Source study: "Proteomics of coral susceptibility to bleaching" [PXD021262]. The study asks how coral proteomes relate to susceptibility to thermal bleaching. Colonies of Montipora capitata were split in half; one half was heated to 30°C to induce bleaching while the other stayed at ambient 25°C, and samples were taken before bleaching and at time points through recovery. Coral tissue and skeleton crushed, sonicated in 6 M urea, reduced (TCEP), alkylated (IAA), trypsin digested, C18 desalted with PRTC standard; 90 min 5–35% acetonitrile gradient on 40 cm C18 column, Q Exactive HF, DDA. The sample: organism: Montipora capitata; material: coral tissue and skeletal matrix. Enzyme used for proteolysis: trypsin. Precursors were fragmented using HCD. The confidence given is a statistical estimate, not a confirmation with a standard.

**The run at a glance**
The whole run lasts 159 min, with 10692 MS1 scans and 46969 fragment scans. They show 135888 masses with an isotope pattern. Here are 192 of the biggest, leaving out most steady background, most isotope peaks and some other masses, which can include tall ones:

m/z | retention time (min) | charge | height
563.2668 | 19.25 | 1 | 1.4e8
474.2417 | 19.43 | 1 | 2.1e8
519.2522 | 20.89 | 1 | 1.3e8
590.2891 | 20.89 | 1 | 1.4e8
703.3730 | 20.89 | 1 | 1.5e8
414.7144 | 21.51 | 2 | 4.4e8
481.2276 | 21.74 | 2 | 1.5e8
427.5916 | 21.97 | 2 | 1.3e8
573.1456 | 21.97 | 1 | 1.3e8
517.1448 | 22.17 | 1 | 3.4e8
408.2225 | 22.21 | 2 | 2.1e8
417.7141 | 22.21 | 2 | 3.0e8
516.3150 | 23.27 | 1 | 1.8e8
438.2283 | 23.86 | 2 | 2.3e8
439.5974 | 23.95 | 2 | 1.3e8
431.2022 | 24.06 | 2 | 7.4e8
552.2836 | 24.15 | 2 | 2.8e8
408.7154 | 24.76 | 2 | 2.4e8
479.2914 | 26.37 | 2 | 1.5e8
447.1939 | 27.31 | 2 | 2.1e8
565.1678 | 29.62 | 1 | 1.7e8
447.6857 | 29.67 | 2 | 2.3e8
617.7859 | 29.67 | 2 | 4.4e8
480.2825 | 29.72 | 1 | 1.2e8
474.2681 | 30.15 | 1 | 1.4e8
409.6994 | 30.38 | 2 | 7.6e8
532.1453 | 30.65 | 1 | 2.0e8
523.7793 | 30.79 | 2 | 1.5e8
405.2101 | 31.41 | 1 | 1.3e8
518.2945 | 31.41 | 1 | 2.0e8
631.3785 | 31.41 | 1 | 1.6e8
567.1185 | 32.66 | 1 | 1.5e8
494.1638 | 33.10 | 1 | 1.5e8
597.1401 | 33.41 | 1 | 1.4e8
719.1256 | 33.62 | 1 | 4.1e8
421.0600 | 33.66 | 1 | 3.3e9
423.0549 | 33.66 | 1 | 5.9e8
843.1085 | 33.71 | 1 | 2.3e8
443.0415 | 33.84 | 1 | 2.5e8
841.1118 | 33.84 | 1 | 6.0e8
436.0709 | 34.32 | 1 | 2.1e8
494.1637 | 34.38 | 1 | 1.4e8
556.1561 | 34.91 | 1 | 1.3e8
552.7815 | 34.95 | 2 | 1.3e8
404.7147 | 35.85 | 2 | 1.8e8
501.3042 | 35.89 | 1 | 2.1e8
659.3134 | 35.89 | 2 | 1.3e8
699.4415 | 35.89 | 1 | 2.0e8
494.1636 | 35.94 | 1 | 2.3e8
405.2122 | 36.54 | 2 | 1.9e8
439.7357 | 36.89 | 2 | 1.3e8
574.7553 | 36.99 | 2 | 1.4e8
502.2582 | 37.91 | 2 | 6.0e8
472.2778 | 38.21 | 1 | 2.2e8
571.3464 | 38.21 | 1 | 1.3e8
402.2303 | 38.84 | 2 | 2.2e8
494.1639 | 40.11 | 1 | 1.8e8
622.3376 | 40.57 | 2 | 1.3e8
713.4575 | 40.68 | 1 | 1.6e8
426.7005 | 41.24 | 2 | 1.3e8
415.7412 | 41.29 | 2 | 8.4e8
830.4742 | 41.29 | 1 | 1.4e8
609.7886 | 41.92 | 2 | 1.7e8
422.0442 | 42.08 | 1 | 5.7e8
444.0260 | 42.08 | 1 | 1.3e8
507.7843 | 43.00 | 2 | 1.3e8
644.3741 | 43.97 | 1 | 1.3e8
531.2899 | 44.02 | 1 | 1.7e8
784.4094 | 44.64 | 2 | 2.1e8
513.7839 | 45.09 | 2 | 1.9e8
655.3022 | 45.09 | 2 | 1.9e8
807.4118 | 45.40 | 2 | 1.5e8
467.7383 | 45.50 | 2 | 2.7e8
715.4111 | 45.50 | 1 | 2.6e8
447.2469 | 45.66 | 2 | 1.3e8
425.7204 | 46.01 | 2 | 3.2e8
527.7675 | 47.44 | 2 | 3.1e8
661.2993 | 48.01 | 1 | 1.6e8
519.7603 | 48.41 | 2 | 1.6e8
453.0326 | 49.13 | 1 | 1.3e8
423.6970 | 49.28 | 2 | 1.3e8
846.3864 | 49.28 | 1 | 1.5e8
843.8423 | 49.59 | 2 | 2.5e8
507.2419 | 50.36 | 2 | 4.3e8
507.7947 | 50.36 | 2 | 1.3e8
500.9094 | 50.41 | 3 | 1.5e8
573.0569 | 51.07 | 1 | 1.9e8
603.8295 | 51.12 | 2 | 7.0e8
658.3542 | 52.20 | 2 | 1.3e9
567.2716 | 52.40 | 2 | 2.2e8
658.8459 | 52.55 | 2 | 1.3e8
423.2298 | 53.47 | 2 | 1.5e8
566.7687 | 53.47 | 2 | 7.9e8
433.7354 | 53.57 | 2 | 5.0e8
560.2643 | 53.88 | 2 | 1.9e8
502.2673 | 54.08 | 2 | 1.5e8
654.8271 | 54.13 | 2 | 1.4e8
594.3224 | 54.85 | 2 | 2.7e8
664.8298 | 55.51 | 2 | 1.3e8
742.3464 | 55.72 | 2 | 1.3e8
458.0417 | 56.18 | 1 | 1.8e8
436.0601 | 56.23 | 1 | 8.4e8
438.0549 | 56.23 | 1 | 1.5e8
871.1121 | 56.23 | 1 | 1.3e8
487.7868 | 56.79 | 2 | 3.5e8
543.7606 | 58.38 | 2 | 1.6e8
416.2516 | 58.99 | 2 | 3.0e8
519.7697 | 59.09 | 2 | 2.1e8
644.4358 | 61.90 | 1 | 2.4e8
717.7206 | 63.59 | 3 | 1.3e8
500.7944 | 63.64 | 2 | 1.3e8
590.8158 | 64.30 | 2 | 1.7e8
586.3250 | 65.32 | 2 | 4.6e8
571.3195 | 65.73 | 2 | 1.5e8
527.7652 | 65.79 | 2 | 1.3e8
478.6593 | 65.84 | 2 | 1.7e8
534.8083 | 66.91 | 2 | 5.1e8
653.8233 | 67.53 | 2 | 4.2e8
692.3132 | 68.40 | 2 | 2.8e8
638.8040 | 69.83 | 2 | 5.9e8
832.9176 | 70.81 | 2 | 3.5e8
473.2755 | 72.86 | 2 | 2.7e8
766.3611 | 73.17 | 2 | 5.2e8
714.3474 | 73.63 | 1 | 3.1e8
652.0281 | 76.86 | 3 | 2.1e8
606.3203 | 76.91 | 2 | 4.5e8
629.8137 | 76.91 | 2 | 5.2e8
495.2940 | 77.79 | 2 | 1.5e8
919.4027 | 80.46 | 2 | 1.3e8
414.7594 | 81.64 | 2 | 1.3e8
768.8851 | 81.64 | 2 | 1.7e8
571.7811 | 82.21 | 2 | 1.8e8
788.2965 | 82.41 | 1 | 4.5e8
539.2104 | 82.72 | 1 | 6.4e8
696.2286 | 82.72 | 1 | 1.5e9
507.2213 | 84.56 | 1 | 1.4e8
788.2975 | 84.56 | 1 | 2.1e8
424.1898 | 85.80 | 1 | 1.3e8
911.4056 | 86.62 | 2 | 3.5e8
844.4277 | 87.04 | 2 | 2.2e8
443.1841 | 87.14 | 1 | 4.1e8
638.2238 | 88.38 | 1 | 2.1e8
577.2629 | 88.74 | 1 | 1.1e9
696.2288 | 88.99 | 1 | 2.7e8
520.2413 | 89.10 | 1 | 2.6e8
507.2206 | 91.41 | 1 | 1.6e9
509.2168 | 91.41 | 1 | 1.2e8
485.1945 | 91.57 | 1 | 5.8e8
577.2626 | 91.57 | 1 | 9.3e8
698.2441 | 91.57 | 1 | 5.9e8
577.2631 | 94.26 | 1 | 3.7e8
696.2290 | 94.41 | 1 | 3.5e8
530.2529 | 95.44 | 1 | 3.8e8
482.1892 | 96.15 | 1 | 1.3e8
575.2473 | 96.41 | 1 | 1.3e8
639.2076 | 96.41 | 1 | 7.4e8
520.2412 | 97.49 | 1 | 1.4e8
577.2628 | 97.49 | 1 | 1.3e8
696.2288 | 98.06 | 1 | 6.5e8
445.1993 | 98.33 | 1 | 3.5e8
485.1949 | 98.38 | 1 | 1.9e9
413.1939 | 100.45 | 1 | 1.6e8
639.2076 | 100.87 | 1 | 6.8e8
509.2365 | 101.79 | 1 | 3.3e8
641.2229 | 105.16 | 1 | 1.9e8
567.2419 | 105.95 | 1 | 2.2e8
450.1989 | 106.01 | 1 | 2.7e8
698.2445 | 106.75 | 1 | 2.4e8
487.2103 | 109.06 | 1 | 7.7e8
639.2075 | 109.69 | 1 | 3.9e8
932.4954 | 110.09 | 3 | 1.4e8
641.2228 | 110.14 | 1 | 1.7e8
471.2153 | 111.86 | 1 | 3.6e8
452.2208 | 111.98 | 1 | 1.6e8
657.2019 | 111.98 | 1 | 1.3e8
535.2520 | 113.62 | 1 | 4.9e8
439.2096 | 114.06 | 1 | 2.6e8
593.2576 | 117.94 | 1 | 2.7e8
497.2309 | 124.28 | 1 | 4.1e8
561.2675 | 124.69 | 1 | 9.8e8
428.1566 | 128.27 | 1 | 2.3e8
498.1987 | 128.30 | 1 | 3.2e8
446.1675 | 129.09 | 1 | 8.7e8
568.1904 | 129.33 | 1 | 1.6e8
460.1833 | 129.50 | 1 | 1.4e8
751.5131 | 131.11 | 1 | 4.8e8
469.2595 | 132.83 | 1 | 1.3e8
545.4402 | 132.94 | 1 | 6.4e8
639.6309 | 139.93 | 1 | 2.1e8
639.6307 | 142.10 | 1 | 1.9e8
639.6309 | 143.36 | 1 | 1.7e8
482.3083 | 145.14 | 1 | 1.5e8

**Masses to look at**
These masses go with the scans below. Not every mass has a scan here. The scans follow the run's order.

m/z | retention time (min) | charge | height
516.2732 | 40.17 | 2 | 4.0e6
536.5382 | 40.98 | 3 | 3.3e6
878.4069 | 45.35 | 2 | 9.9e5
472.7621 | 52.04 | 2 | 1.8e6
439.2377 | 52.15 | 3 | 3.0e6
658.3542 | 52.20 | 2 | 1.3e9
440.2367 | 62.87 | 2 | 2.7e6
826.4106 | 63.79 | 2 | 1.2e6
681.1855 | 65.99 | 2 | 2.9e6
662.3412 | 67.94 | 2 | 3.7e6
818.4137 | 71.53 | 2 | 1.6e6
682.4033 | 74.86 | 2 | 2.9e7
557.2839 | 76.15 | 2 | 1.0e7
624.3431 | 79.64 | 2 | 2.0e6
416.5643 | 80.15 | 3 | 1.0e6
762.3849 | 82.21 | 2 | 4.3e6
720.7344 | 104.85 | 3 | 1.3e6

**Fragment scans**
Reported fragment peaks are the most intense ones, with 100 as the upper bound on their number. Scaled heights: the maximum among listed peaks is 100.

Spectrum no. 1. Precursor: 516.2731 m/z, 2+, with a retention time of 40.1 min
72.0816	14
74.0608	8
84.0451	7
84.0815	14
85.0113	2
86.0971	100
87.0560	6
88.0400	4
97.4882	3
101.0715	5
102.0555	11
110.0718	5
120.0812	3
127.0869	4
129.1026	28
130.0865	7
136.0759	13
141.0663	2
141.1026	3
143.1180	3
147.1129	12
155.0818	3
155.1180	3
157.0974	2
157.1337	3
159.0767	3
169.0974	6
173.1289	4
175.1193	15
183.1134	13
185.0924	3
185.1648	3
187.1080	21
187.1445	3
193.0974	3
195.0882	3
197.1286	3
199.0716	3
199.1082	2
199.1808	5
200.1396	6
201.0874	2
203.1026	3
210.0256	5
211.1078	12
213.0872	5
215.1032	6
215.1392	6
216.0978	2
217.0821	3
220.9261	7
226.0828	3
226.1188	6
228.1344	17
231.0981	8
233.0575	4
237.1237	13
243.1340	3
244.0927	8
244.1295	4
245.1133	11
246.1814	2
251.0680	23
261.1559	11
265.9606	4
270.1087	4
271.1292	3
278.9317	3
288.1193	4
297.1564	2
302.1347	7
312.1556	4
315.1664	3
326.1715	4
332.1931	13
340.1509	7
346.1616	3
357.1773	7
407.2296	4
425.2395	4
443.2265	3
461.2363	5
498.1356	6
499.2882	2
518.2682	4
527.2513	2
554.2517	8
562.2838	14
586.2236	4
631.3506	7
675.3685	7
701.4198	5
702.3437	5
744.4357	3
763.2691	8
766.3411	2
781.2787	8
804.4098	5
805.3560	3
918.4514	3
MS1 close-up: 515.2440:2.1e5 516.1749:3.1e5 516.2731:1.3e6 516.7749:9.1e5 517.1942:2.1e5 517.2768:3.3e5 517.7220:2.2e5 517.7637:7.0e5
Possible sequences:
- LNELTEANK	0.99
Peaks accounted for:
imm. L/I: 86.0971
y1-H2O: 129.1026
b2: 228.1344
imm. K-NH3: 84.0815
y5: 562.2838
y3: 332.1931
y1: 147.1129
b2-NH3: 211.1078
imm. E: 102.0555
y2: 261.1559
imm. T: 74.0608
b3-NH3: 340.1509
y6: 675.3685
y1-NH3: 130.0865
imm. E-H2O: 84.0451
internal TEA: 302.1347
b3: 357.1773
a2: 200.1396
imm. N: 87.0560
y4: 461.2363
y7: 804.4098
y2-NH3: 244.1295
y4-H2O: 443.2265
y8: 918.4514
y3-NH3: 315.1664

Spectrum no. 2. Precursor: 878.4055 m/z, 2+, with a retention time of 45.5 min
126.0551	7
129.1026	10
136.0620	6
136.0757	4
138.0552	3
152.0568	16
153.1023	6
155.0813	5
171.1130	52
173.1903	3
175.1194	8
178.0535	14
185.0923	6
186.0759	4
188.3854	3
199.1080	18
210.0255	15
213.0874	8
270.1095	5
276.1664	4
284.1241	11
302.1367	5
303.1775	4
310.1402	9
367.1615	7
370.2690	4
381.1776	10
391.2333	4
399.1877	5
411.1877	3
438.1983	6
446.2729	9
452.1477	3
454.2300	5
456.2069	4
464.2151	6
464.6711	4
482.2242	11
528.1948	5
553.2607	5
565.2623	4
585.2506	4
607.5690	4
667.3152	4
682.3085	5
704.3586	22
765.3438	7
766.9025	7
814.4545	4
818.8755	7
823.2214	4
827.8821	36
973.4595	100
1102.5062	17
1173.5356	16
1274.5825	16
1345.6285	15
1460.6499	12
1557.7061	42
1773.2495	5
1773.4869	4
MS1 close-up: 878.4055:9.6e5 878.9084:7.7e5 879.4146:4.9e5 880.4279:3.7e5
Possible sequences:
- TPPDATAEPGDEEAVTR	0.99
Peaks accounted for:
y9: 973.4595
a2: 171.1130
y15: 1557.7061
y16++: 827.8821
y6: 704.3586
b2: 199.1080
y10: 1102.5062
y12: 1274.5825
y11: 1173.5356
y13: 1345.6285
y14: 1460.6499
internal PDA: 284.1241
b5: 482.2242
internal PPDA: 381.1776
internal PPD: 310.1402
y4: 446.2729
internal PD: 213.0874
y1: 175.1194
y16-H2O++: 818.8755
b8-H2O: 765.3438
b5-H2O: 464.2151
internal PD-CO: 185.0923
internal PGDEE: 528.1948
internal TAEP: 399.1877
a5: 454.2300
internal PPDATA: 553.2607
internal TAE: 302.1367
internal PGD: 270.1095
internal PG: 155.0813
internal PDATAE: 585.2506
y2: 276.1664
internal PDATA: 456.2069
b6-H2O: 565.2623
b4: 411.1877

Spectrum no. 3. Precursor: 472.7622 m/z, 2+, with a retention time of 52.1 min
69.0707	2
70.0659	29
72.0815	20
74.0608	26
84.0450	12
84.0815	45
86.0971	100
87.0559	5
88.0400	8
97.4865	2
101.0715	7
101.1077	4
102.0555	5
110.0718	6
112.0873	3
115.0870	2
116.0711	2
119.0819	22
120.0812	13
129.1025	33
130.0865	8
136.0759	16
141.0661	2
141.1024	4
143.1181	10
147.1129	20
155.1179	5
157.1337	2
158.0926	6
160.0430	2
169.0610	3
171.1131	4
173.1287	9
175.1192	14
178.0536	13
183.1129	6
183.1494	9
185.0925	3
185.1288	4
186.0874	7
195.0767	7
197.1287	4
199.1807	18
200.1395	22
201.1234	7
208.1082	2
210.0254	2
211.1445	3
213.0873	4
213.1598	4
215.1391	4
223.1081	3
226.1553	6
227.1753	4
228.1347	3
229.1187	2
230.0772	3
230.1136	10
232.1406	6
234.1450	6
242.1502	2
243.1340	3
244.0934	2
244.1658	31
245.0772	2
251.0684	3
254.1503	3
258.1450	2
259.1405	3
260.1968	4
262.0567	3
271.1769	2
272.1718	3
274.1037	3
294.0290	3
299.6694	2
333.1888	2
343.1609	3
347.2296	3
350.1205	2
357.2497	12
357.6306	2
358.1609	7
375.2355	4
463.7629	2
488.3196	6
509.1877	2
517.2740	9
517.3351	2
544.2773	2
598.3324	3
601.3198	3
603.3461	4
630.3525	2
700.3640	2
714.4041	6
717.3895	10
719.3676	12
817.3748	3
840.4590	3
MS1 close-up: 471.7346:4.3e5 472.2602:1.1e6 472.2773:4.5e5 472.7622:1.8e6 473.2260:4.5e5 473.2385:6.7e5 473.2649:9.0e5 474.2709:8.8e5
Possible sequences:
- TQLEDLPK isolated at M+1	0.70
Peaks accounted for:
imm. L/I: 86.0971
imm. K-NH3: 84.0815
y1-H2O: 129.1025
y2: 244.1658
imm. P: 70.0659
a1: 74.0608
y1: 147.1129
imm. E-H2O: 84.0450
y3: 357.2497
b2: 230.1136
imm. D: 88.0400
y1-NH3: 130.0865
imm. Q: 101.0715
internal LED: 358.1609
y6: 714.4041
y2-H2O: 226.1553
imm. E: 102.0555
imm. K: 101.1077
b2-NH3: 213.0873
y5: 601.3198

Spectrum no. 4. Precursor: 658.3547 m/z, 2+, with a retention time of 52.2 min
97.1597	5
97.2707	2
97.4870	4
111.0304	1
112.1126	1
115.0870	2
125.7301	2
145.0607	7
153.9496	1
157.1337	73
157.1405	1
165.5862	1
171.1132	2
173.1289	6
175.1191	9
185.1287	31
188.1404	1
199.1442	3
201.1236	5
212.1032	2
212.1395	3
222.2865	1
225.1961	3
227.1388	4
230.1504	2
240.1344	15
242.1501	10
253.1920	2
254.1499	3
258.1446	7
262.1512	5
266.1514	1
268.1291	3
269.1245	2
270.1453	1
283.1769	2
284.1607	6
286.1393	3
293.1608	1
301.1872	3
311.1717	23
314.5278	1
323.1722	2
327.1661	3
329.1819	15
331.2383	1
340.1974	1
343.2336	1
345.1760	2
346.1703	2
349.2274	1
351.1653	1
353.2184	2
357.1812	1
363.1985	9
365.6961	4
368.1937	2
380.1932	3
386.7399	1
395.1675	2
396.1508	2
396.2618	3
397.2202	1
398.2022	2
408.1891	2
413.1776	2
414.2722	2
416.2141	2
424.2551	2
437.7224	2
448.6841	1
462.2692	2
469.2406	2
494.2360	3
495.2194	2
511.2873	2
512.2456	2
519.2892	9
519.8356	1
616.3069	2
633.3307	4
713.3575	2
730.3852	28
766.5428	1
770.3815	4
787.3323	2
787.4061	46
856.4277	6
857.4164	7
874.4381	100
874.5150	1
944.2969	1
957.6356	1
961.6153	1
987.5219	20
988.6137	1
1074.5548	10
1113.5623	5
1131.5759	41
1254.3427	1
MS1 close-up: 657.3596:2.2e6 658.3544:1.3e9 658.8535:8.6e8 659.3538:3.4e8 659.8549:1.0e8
Possible sequences:
- AIGSISGPNGVTSR	0.99
Peaks accounted for:
y9: 874.4381
a2: 157.1337
y8: 787.4061
y12: 1131.5759
b2: 185.1287
y7: 730.3852
b4-H2O: 311.1717
y10: 987.5219
b4: 329.1819
internal IGS-H2O: 240.1344
y11: 1074.5548
b3: 242.1501
y5: 519.2892
y3: 363.1985
y1: 175.1191
internal IGS: 258.1446
internal GS: 145.0607
y9-NH3: 857.4164
y9-H2O: 856.4277
internal SI-CO: 173.1289
internal SI: 201.1236
y2: 262.1512
y12-H2O: 1113.5623
y7++: 365.6961
y6: 633.3307
y8-NH3: 770.3815
a4: 301.1872
y7-NH3: 713.3575
internal GPN: 269.1245
internal PN: 212.1032
internal GSIS: 345.1760
b5-H2O: 424.2551
y6-NH3: 616.3069
internal IG: 171.1132
y4: 462.2692
internal PNGVT: 469.2406
y3-NH3: 346.1703
y9++: 437.7224
b6-H2O: 511.2873
internal PNGV: 368.1937
y7-NH3++: 357.1812

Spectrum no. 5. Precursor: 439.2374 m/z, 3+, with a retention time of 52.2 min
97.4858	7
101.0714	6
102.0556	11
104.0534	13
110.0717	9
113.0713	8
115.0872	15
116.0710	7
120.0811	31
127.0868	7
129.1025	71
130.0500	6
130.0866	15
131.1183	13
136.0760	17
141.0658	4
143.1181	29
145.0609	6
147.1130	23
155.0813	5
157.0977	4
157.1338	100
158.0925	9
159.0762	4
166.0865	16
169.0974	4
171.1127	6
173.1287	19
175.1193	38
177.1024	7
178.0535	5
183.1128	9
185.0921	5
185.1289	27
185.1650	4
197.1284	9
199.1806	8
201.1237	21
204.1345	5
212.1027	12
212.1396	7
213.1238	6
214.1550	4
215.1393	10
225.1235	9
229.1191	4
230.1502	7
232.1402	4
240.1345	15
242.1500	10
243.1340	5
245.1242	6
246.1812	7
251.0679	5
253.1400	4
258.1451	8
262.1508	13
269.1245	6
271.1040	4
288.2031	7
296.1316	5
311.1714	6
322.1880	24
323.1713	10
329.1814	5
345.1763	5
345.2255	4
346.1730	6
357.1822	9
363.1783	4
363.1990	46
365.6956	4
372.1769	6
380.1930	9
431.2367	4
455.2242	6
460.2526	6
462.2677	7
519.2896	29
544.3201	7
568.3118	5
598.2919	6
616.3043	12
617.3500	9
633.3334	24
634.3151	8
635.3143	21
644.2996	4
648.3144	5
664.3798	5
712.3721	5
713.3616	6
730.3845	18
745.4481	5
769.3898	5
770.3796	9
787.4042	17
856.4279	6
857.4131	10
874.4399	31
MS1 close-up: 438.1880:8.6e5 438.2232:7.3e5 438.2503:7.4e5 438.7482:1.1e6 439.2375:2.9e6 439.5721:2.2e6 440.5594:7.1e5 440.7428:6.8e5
The same neutral mass as scan 4, at another charge and at about the same time. The peaks in common include that scan's y3, y4, y5, y6, y7, y7++, y8 and y9.
Possible sequences:
- AIGSISGPNGVTSR	0.99
Peaks accounted for:
a2: 157.1338
y3: 363.1990
y1: 175.1193
y9: 874.4399
y5: 519.2896
b2: 185.1289
y6: 633.3334
y7: 730.3845
y8: 787.4042
internal IGS-H2O: 240.1345
y2: 262.1508
y6-NH3: 616.3043
y9-NH3: 857.4131
b3: 242.1500
y7-NH3++: 357.1822
y8-NH3: 770.3796
y1-NH3: 158.0925
internal IGS: 258.1451
y4: 462.2677
y7-NH3: 713.3616
y3-NH3: 346.1730
y9-H2O: 856.4279
y2-NH3: 245.1242
b4-H2O: 311.1714
internal GPN: 269.1245
internal GSIS: 345.1763
y8-H2O: 769.3898
b7-H2O: 568.3118
y7-H2O: 712.3721
b4: 329.1814
a3: 214.1550
y7++: 365.6956

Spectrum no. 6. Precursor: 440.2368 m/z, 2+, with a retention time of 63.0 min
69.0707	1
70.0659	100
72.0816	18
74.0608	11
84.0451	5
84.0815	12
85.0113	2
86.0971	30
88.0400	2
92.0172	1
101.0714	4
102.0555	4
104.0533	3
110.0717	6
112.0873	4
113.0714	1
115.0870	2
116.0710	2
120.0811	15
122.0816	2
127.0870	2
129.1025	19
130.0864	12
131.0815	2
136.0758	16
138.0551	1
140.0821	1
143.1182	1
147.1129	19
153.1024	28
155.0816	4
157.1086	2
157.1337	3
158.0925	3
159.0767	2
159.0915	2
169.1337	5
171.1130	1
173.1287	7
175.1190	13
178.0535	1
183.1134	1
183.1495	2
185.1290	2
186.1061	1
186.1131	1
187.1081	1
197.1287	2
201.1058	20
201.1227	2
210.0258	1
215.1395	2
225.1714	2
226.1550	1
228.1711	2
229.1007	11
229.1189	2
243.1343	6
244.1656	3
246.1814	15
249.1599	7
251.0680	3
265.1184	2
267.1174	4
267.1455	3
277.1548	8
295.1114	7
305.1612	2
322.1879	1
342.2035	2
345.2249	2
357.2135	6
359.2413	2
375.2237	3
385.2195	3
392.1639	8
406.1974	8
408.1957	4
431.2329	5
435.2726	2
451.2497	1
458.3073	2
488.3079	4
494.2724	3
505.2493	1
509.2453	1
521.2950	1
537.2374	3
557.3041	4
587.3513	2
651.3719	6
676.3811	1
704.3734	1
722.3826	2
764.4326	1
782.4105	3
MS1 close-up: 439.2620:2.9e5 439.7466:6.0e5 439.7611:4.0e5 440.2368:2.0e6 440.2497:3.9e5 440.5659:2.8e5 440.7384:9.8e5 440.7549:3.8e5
Possible sequences:
- PM[+15.9949]FLEVK	0.95
Peaks accounted for:
imm. P: 70.0659
imm. L/I: 86.0971
y1-H2O: 129.1025
y1: 147.1129
imm. V: 72.0816
y2: 246.1814
imm. F: 120.0811
y1-NH3: 130.0864
imm. K-NH3: 84.0815
b3: 392.1639
internal M[+15.9949]F: 295.1114
y3-H2O: 357.2135
internal LE: 243.1343
imm. E-H2O: 84.0451
p-H2O++: 431.2329
internal M[+15.9949]F-CO: 267.1174
imm. E: 102.0555
internal M[+15.9949]FL: 408.1957
y4: 488.3079
imm. M: 104.0533
internal M[+15.9949]FLE: 537.2374
y6: 782.4105
y3: 375.2237
internal EV-CO: 201.1227
internal LE-CO: 215.1395
internal LEV: 342.2035
y2-H2O: 228.1711
internal EV: 229.1189
b4: 505.2493

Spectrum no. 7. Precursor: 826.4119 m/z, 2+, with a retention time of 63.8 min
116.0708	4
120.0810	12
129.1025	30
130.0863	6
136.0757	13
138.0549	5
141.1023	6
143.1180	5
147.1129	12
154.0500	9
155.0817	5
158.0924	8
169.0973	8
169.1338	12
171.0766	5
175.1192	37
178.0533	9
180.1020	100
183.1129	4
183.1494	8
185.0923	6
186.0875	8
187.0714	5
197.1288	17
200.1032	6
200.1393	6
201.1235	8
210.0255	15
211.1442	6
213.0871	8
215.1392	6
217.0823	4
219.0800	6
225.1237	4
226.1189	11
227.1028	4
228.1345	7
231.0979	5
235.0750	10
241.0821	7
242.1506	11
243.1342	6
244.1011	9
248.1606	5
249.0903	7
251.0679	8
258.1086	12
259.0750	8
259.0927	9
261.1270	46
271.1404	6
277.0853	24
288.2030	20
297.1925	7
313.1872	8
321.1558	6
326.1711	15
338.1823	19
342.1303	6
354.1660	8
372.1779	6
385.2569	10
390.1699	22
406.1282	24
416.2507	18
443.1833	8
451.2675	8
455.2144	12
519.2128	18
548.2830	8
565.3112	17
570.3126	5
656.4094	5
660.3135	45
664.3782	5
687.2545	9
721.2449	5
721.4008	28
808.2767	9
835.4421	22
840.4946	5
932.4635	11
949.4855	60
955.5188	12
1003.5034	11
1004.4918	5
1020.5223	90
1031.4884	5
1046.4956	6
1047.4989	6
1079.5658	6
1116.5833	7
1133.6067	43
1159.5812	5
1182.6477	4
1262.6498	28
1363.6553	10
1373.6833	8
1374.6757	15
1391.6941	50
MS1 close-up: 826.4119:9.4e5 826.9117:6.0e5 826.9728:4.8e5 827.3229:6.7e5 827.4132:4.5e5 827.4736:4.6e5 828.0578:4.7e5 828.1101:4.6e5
Possible sequences:
- IM[+15.9949]EELANNGVNIYR	0.99
Peaks accounted for:
y9: 1020.5223
y8: 949.4855
y12: 1391.6941
b2: 261.1270
y10: 1133.6067
y1: 175.1192
y11: 1262.6498
y6: 721.4008
internal M[+15.9949]EE: 406.1282
internal M[+15.9949]E: 277.0853
y7: 835.4421
b3: 390.1699
y2: 338.1823
b4: 519.2128
y4: 565.3112
b2-CH4SO: 197.1288
y12-NH3: 1374.6757
b3-CH4SO: 326.1711
imm. Y: 136.0757
b4-CH4SO: 455.2144
y9-NH3: 1003.5034
y8-NH3: 932.4635
internal EE: 259.0927
y12-H2O: 1373.6833
y1-NH3: 158.0924
internal AN: 186.0875
y3: 451.2675
internal M[+15.9949]E-H2O: 259.0750
y4-NH3: 548.2830
internal EEL-H2O: 354.1660
internal NI: 228.1345
y10-NH3: 1116.5833
internal EE-H2O: 241.0821
internal M[+15.9949]E-CO: 249.0903
internal EL: 243.1342
internal EEL: 372.1779
internal EL-CO: 215.1392
internal NI-CO: 200.1393
internal NGV: 271.1404
y2-NH3: 321.1558
y5: 664.3782
internal EE-CO: 231.0979
internal EL-H2O: 225.1237

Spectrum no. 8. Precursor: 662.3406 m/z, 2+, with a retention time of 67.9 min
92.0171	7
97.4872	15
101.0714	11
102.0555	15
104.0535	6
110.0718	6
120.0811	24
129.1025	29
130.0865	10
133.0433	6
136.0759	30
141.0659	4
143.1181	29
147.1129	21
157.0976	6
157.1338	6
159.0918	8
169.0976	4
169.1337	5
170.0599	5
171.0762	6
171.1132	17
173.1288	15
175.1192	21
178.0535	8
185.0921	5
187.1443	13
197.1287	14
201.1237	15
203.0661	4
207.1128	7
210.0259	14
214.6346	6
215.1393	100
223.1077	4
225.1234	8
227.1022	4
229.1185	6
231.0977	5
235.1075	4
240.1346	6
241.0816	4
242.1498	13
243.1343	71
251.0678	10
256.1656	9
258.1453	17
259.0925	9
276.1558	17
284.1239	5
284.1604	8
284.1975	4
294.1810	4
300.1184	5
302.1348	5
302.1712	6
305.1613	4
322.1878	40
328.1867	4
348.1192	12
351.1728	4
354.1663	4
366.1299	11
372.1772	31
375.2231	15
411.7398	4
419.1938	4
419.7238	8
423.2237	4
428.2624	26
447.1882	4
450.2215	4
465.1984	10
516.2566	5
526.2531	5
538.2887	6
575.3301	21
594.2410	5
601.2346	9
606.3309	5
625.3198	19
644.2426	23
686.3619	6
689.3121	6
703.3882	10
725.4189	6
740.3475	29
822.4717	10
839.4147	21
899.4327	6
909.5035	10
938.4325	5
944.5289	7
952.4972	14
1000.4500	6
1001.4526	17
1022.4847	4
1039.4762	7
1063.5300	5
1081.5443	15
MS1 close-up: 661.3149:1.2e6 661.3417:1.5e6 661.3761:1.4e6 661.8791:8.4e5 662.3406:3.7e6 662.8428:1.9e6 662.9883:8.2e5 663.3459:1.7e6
Possible sequences:
- LEELVDSYVEK	0.99
Peaks accounted for:
a2: 215.1393
b2: 243.1343
b3: 372.1772
imm. Y: 136.0759
y6: 740.3475
y1-H2O: 129.1025
y1: 147.1129
y7: 839.4147
y5: 625.3198
y2-H2O: 258.1453
y2: 276.1558
y3: 375.2231
y9: 1081.5443
imm. E: 102.0555
y8: 952.4972
internal DSY-H2O: 348.1192
internal DSY: 366.1299
internal VDSY: 465.1984
y1-NH3: 130.0865
b2-H2O: 225.1234
y4: 538.2887
y9-H2O: 1063.5300
internal VDS-H2O: 284.1239
internal VDS: 302.1348
b3-H2O: 354.1663
internal LVD: 328.1867

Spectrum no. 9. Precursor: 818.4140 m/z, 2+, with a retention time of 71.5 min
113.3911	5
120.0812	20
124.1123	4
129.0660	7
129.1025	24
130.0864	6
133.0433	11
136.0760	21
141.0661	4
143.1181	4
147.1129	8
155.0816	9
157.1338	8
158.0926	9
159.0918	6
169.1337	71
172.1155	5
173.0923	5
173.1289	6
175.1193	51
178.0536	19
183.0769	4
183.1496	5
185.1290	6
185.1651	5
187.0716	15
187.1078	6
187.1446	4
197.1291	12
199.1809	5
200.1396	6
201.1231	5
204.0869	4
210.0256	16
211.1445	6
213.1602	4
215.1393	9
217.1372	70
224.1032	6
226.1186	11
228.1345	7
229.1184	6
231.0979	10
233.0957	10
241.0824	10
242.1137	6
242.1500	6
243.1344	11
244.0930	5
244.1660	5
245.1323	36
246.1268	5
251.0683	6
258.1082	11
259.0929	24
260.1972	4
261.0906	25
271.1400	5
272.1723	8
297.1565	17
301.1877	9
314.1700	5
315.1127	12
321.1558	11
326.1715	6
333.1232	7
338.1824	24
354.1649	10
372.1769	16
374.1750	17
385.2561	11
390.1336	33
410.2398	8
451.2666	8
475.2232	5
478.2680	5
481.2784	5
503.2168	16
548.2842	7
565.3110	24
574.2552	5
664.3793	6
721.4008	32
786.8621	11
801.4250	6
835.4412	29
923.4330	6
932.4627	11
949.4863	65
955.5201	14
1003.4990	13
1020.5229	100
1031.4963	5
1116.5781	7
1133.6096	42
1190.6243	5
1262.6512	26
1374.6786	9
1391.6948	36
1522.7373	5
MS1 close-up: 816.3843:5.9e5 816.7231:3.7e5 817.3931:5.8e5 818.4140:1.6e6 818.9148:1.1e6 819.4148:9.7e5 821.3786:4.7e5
Against scan 7, this peptide measures about 16.00 Da lighter. Recurring here: that scan's y5, y6, y7, y8, y9, y10, y11 and y12. Moved by the same mass: that scan's b2 to 245.1323, b3 to 374.1750, b4 to 503.2168.
Possible sequences:
- IMEELANNGVNIYR	0.99
Peaks accounted for:
y9: 1020.5229
a2: 217.1372
y8: 949.4863
y1: 175.1193
y10: 1133.6096
b2: 245.1323
y12: 1391.6948
internal MEE: 390.1336
y6: 721.4008
y7: 835.4412
y11: 1262.6512
internal ME: 261.0906
y2: 338.1824
internal EE: 259.0929
y4: 565.3110
imm. Y: 136.0760
b3: 374.1750
internal EEL: 372.1769
b4: 503.2168
y9-NH3: 1003.4990
y2-NH3: 321.1558
internal EL: 243.1344
y8-NH3: 932.4627
internal ME-CO: 233.0957
internal EE-CO: 231.0979
internal EEL-H2O: 354.1649
internal EE-H2O: 241.0824
internal EL-CO: 215.1393
y1-NH3: 158.0926
y12-NH3: 1374.6786
y3: 451.2666
internal LA-CO: 157.1338
y4-NH3: 548.2842
internal NI: 228.1345
y10-NH3: 1116.5781
y5: 664.3793
internal LA: 185.1290
internal NI-CO: 200.1396
internal ELA: 314.1700
a4: 475.2232
y13: 1522.7373
internal NGV: 271.1400

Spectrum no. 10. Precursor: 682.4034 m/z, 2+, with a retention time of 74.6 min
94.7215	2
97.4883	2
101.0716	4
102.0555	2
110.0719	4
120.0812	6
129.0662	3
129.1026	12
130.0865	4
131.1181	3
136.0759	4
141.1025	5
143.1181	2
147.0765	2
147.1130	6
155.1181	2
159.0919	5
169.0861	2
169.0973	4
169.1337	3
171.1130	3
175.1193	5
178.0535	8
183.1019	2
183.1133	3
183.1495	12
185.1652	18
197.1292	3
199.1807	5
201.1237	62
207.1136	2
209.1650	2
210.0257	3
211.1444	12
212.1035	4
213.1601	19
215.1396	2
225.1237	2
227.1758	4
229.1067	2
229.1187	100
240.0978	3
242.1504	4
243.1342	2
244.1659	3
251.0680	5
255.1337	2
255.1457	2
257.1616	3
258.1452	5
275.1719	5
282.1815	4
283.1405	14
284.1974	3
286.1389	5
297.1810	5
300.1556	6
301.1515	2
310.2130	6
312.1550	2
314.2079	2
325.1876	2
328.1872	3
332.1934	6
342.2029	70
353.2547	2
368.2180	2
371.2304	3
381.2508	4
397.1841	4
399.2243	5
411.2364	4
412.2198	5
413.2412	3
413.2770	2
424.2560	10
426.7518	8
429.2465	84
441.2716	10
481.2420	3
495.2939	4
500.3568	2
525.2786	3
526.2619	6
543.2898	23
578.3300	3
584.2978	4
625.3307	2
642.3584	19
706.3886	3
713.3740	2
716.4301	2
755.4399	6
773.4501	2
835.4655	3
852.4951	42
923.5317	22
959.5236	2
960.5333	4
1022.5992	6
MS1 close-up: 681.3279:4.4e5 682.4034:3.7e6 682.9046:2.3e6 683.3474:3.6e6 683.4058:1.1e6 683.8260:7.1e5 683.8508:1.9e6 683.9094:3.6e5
Possible sequences:
- DILVAPIVNPGQK	0.99
Peaks accounted for:
b2: 229.1187
y4: 429.2465
b3: 342.2029
a2: 201.1237
y8: 852.4951
y5: 543.2898
y9: 923.5317
y6: 642.3584
internal LV: 213.1601
internal LV-CO: 185.1652
internal PGQ: 283.1405
y1-H2O: 129.1026
internal PI-CO: 183.1495
internal PI: 211.1444
b4: 441.2716
internal PIVN: 424.2560
y8++: 426.7518
y3: 332.1934
y7: 755.4399
internal PIV: 310.2130
y5-NH3: 526.2619
y10: 1022.5992
y1: 147.1130
internal AP-CO: 141.1025
internal IL-CO: 199.1807
y4-NH3: 412.2198
y2: 275.1719
y2-NH3: 258.1452
internal IL: 227.1758
internal AP: 169.0973
internal API: 282.1815
internal LVAP: 381.2508
internal NPGQ: 397.1841
y4-H2O: 411.2364
y1-NH3: 130.0865
imm. Q: 101.0716
internal NP: 212.1035
y8-NH3: 835.4655
internal LVA: 284.1974
y2-H2O: 257.1616
internal VA: 171.1130
internal PIVNPG: 578.3300
internal VA-CO: 143.1181
a4: 413.2770
y6-NH3: 625.3307
a3: 314.2079

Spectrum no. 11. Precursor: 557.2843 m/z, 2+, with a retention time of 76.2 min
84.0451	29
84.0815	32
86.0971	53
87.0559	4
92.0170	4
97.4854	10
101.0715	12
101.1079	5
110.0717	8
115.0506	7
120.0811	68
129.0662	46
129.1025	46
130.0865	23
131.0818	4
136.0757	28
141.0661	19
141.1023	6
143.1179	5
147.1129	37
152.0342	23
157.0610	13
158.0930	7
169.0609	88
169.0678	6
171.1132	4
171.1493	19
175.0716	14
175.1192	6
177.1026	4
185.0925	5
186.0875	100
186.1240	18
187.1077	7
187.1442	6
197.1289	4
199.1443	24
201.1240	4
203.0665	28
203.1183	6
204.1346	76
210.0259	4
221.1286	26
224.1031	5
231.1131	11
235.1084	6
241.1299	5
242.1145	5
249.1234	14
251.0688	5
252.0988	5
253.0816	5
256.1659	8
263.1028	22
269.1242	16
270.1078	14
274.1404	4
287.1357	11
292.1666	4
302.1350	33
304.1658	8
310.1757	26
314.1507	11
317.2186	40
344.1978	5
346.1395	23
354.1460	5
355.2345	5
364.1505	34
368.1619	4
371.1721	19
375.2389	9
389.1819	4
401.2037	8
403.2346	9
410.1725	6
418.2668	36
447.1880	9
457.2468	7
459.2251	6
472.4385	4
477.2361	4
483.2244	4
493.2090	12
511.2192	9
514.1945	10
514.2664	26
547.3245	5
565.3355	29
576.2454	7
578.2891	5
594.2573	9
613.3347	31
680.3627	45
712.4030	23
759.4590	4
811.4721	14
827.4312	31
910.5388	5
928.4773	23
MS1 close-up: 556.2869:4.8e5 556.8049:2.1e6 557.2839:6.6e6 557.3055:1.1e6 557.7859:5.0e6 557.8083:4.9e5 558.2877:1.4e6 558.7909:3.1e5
Possible sequences:
- GQTFDFTLGK	0.99
Peaks accounted for:
b2: 186.0875
b2-NH3: 169.0609
y2: 204.1346
imm. F: 120.0811
imm. L/I: 86.0971
y1-H2O: 129.1025
y6: 680.3627
y3: 317.2186
y1: 147.1129
y4: 418.2668
internal TFD: 364.1505
imm. K-NH3: 84.0815
y7: 827.4312
y5: 565.3355
imm. Q-NH3: 84.0451
internal TF-CO: 221.1286
y8: 928.4773
y1-NH3: 130.0865
internal TFD-H2O: 346.1395
internal FD: 263.1028
y2-H2O: 186.1240
b3-H2O: 269.1242
b3-NH3: 270.1078
internal TF: 249.1234
imm. Q: 101.0715
internal TF-H2O: 231.1131
b3: 287.1357
internal TFDF: 511.2192
a2: 158.0930
y2-NH3: 187.1077
internal FD-CO: 235.1084
internal FDF: 410.1725
imm. K: 101.1079
internal LG-CO: 143.1179
y5-H2O: 547.3245
internal DFTL: 477.2361
internal LG: 171.1132
Looks chimeric with: SDVVVVGFYK (2+), giving b2 203.0665, b3 302.1350, y2 310.1757, b4 401.2037, y3 457.2468, y4 514.2664, y5 613.3347, y6 712.4030, y7 811.4721, y8 910.5388

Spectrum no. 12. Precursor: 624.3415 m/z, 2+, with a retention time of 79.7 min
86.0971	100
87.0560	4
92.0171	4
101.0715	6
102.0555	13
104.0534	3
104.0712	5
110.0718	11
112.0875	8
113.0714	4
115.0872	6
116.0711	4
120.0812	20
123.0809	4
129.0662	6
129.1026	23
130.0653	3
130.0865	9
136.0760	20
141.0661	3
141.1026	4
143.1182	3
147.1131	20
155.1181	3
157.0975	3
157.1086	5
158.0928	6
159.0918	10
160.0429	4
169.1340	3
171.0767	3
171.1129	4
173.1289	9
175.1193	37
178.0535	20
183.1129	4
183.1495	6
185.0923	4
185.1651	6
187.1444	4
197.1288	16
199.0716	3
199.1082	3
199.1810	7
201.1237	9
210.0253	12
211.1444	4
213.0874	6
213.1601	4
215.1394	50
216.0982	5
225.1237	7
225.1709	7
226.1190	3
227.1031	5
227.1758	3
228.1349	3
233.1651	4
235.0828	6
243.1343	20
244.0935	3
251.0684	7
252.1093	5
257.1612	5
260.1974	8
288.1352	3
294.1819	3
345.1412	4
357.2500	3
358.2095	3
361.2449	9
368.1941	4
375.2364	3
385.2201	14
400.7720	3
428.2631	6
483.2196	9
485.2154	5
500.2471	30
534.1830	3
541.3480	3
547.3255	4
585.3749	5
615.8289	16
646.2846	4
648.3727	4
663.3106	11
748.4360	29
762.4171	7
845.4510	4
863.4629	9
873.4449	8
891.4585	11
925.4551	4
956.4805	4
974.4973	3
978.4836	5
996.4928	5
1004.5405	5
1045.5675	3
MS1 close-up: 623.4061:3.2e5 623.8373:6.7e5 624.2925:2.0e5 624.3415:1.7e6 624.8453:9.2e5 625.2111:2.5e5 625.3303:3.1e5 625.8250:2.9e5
Possible sequences:
- RLDDYPLTVR	0.99
Peaks accounted for:
imm. L/I: 86.0971
y1: 175.1193
b4: 500.2471
y6: 748.4360
imm. Y: 136.0760
p-NH3++: 615.8289
b3: 385.2201
b5: 663.3106
b4-NH3: 483.2196
y7: 863.4629
b7: 873.4449
imm. R-NH3: 112.0875
y1-NH3: 158.0928
y5: 585.3749
y1-H2O: 157.1086
y8: 978.4836
y2-NH3: 257.1612
b3-NH3: 368.1941
b5-NH3: 646.2846
b8-H2O: 956.4805
y7-H2O: 845.4510
b8: 974.4973
y3: 375.2364
y3-NH3: 358.2095

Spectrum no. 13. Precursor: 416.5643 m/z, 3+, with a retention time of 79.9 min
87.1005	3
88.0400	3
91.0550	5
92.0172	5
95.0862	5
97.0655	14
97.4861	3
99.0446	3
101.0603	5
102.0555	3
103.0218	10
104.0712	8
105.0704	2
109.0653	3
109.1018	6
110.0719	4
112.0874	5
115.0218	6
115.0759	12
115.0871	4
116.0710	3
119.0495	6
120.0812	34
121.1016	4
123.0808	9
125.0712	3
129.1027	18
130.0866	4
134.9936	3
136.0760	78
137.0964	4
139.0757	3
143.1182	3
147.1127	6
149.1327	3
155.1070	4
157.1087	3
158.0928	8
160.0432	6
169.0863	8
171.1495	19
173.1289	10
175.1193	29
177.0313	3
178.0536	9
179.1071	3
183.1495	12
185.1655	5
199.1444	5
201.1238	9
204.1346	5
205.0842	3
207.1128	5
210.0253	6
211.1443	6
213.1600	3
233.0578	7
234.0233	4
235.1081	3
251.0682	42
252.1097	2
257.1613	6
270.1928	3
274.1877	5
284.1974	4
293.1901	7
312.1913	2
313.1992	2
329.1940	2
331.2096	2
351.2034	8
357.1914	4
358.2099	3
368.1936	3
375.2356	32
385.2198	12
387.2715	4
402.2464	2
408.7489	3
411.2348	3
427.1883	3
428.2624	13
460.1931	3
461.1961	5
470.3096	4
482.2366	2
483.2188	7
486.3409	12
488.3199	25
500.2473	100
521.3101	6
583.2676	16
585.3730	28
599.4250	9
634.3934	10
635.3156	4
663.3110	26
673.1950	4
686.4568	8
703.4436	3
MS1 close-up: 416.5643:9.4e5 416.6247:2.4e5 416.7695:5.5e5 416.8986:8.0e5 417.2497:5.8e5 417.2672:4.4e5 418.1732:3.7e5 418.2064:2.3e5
Same neutral mass as scan 12, at another charge and at about the same time. Shared peaks include that scan's b3, b4, b5, y1, y3 and y5.
Possible sequences:
- RLDDYPLTVR	0.99
Peaks accounted for:
b4: 500.2473
imm. Y: 136.0760
y3: 375.2356
y1: 175.1193
y5: 585.3730
b5: 663.3110
y4: 488.3199
internal PL-CO: 183.1495
b3: 385.2198
internal TV-CO: 173.1289
internal TV: 201.1238
y1-NH3: 158.0928
y5++: 293.1901
b4-NH3: 483.2188
internal PL: 211.1443
y2-NH3: 257.1613
y2: 274.1877
imm. R-NH3: 112.0874
y4-H2O: 470.3096
a5: 635.3156
y1-H2O: 157.1087
imm. D: 88.0400
b3-NH3: 368.1936
y3-NH3: 358.2099
b2: 270.1928
b4-H2O: 482.2366
internal PLT: 312.1913

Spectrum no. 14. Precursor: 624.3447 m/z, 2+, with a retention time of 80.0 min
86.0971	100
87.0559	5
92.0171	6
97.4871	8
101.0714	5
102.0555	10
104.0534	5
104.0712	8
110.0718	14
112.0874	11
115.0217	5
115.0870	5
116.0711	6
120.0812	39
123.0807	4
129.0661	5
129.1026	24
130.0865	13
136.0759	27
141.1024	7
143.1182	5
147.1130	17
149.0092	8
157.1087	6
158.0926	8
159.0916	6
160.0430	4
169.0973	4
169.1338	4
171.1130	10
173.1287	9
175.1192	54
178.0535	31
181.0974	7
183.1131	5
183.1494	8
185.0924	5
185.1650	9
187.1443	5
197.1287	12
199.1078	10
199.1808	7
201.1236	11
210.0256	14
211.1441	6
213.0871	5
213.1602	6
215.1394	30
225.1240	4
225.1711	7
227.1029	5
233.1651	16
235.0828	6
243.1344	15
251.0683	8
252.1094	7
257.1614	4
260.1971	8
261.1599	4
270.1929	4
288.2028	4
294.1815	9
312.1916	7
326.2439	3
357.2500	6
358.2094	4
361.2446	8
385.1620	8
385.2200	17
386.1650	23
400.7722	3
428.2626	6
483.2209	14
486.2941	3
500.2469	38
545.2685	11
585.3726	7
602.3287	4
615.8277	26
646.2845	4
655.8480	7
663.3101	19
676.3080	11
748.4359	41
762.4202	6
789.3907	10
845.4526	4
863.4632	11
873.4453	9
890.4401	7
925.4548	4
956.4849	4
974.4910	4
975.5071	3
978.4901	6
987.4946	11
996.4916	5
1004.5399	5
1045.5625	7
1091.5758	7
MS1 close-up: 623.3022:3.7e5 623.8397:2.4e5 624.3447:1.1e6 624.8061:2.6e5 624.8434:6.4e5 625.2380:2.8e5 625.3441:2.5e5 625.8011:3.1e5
Same neutral mass as scan 13, in a different charge state and at about the same time. Shared peaks include that scan's b2, b3, b4, b5, y1 and y5.
Possible sequences:
- RLDDYPLTVR	0.99
Peaks accounted for:
imm. L/I: 86.0971
y1: 175.1192
y6: 748.4359
b4: 500.2469
imm. Y: 136.0759
p-NH3++: 615.8277
b5: 663.3101
b3: 385.2200
b4-NH3: 483.2209
y7: 863.4632
imm. R-NH3: 112.0874
b7: 873.4453
internal PLT-H2O: 294.1815
y1-NH3: 158.0926
y5: 585.3726
internal PLT: 312.1916
y9: 1091.5758
y8: 978.4901
y1-H2O: 157.1087
y2-NH3: 257.1614
b8-H2O: 956.4849
y7-H2O: 845.4526
y3-NH3: 358.2094
b2: 270.1929
b8: 974.4910
b5-NH3: 646.2845

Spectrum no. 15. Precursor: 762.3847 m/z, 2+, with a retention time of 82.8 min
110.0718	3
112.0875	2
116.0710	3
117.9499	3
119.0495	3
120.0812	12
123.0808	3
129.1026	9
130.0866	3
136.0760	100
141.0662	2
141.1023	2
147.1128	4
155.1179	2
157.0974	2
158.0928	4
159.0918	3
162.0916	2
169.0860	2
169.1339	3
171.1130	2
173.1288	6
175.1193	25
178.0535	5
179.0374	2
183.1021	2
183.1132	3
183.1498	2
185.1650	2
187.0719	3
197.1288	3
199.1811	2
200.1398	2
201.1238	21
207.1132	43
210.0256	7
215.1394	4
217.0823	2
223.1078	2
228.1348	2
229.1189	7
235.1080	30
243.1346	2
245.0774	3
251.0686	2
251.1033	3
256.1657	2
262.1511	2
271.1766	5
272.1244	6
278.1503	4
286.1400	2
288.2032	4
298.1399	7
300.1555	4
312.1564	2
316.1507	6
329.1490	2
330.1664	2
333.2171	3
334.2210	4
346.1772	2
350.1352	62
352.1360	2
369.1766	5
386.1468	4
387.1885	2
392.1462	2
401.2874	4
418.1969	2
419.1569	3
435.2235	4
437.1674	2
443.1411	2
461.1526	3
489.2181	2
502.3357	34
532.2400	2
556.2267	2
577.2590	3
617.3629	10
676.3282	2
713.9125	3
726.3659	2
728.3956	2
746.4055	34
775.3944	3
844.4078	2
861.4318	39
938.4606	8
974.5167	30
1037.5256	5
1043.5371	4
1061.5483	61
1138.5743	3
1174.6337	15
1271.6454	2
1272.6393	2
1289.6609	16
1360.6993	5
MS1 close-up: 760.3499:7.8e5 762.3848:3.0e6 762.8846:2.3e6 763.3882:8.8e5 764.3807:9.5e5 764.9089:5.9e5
Possible sequences:
- YADLSLDEDTLIR	0.99
Peaks accounted for:
imm. Y: 136.0760
b3: 350.1352
y9: 1061.5483
a2: 207.1132
y7: 861.4318
y4: 502.3357
y6: 746.4055
b2: 235.1080
y8: 974.5167
y1: 175.1193
internal LS: 201.1238
y11: 1289.6609
y10: 1174.6337
y5: 617.3629
internal DL: 229.1189
internal DLS-H2O: 298.1399
internal DLS: 316.1507
internal LS-CO: 173.1288
y2-NH3: 271.1766
y12: 1360.6993
internal TL: 215.1394
y3: 401.2874
y9-H2O: 1043.5371
internal ADL: 300.1555
y1-NH3: 158.0928
y2: 288.2032
internal AD: 187.0719
internal DE: 245.0774
internal LS-H2O: 183.1132
internal DEDT: 461.1526
internal TL-H2O: 197.1288
y11-NH3: 1272.6393
internal ADLS: 387.1885
y7-NH3: 844.4078
y11-H2O: 1271.6454
y6-H2O: 728.3956
internal DT: 217.0823
internal DTL-H2O: 312.1564
b5-H2O: 532.2400
imm. R-NH3: 112.0875
internal DTL: 330.1664

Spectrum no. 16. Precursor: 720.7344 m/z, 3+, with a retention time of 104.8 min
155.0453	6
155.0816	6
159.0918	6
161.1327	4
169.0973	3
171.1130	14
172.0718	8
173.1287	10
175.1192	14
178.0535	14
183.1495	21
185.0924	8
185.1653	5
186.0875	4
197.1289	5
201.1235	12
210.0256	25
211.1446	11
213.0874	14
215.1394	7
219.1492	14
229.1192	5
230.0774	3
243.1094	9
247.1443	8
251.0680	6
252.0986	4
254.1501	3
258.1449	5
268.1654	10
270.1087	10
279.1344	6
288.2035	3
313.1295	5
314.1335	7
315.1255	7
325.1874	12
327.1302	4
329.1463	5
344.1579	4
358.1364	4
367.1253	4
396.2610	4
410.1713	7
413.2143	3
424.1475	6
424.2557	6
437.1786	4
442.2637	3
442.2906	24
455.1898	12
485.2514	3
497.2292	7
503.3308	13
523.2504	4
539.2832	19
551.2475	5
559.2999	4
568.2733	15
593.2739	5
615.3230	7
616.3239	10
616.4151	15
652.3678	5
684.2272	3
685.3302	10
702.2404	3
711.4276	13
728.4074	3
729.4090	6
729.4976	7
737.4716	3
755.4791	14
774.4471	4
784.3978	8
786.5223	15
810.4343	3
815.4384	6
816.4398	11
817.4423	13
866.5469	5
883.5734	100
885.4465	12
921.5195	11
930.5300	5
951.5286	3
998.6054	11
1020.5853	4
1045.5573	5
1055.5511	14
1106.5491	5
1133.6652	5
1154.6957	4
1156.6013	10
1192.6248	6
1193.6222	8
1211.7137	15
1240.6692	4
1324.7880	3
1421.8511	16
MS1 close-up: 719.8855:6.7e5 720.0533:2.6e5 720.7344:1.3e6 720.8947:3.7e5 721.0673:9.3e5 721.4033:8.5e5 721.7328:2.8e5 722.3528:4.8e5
Possible sequences: unassigned

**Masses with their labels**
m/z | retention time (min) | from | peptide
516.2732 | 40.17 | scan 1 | LNELTEANK
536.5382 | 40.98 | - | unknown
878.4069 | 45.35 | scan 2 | TPPDATAEPGDEEAVTR
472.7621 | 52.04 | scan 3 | TQLEDLPK isolated at M+1 (uncertain)
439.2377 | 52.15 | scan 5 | AIGSISGPNGVTSR
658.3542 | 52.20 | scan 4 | AIGSISGPNGVTSR
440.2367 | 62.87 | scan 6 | PM[+15.9949]FLEVK
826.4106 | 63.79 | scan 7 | IM[+15.9949]EELANNGVNIYR
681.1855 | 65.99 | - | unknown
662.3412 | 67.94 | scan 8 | LEELVDSYVEK
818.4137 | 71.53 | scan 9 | IMEELANNGVNIYR
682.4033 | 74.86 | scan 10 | DILVAPIVNPGQK
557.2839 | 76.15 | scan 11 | GQTFDFTLGK
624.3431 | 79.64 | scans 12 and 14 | RLDDYPLTVR
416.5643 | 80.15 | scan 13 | RLDDYPLTVR
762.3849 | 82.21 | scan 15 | YADLSLDEDTLIR
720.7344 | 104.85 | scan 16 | unknown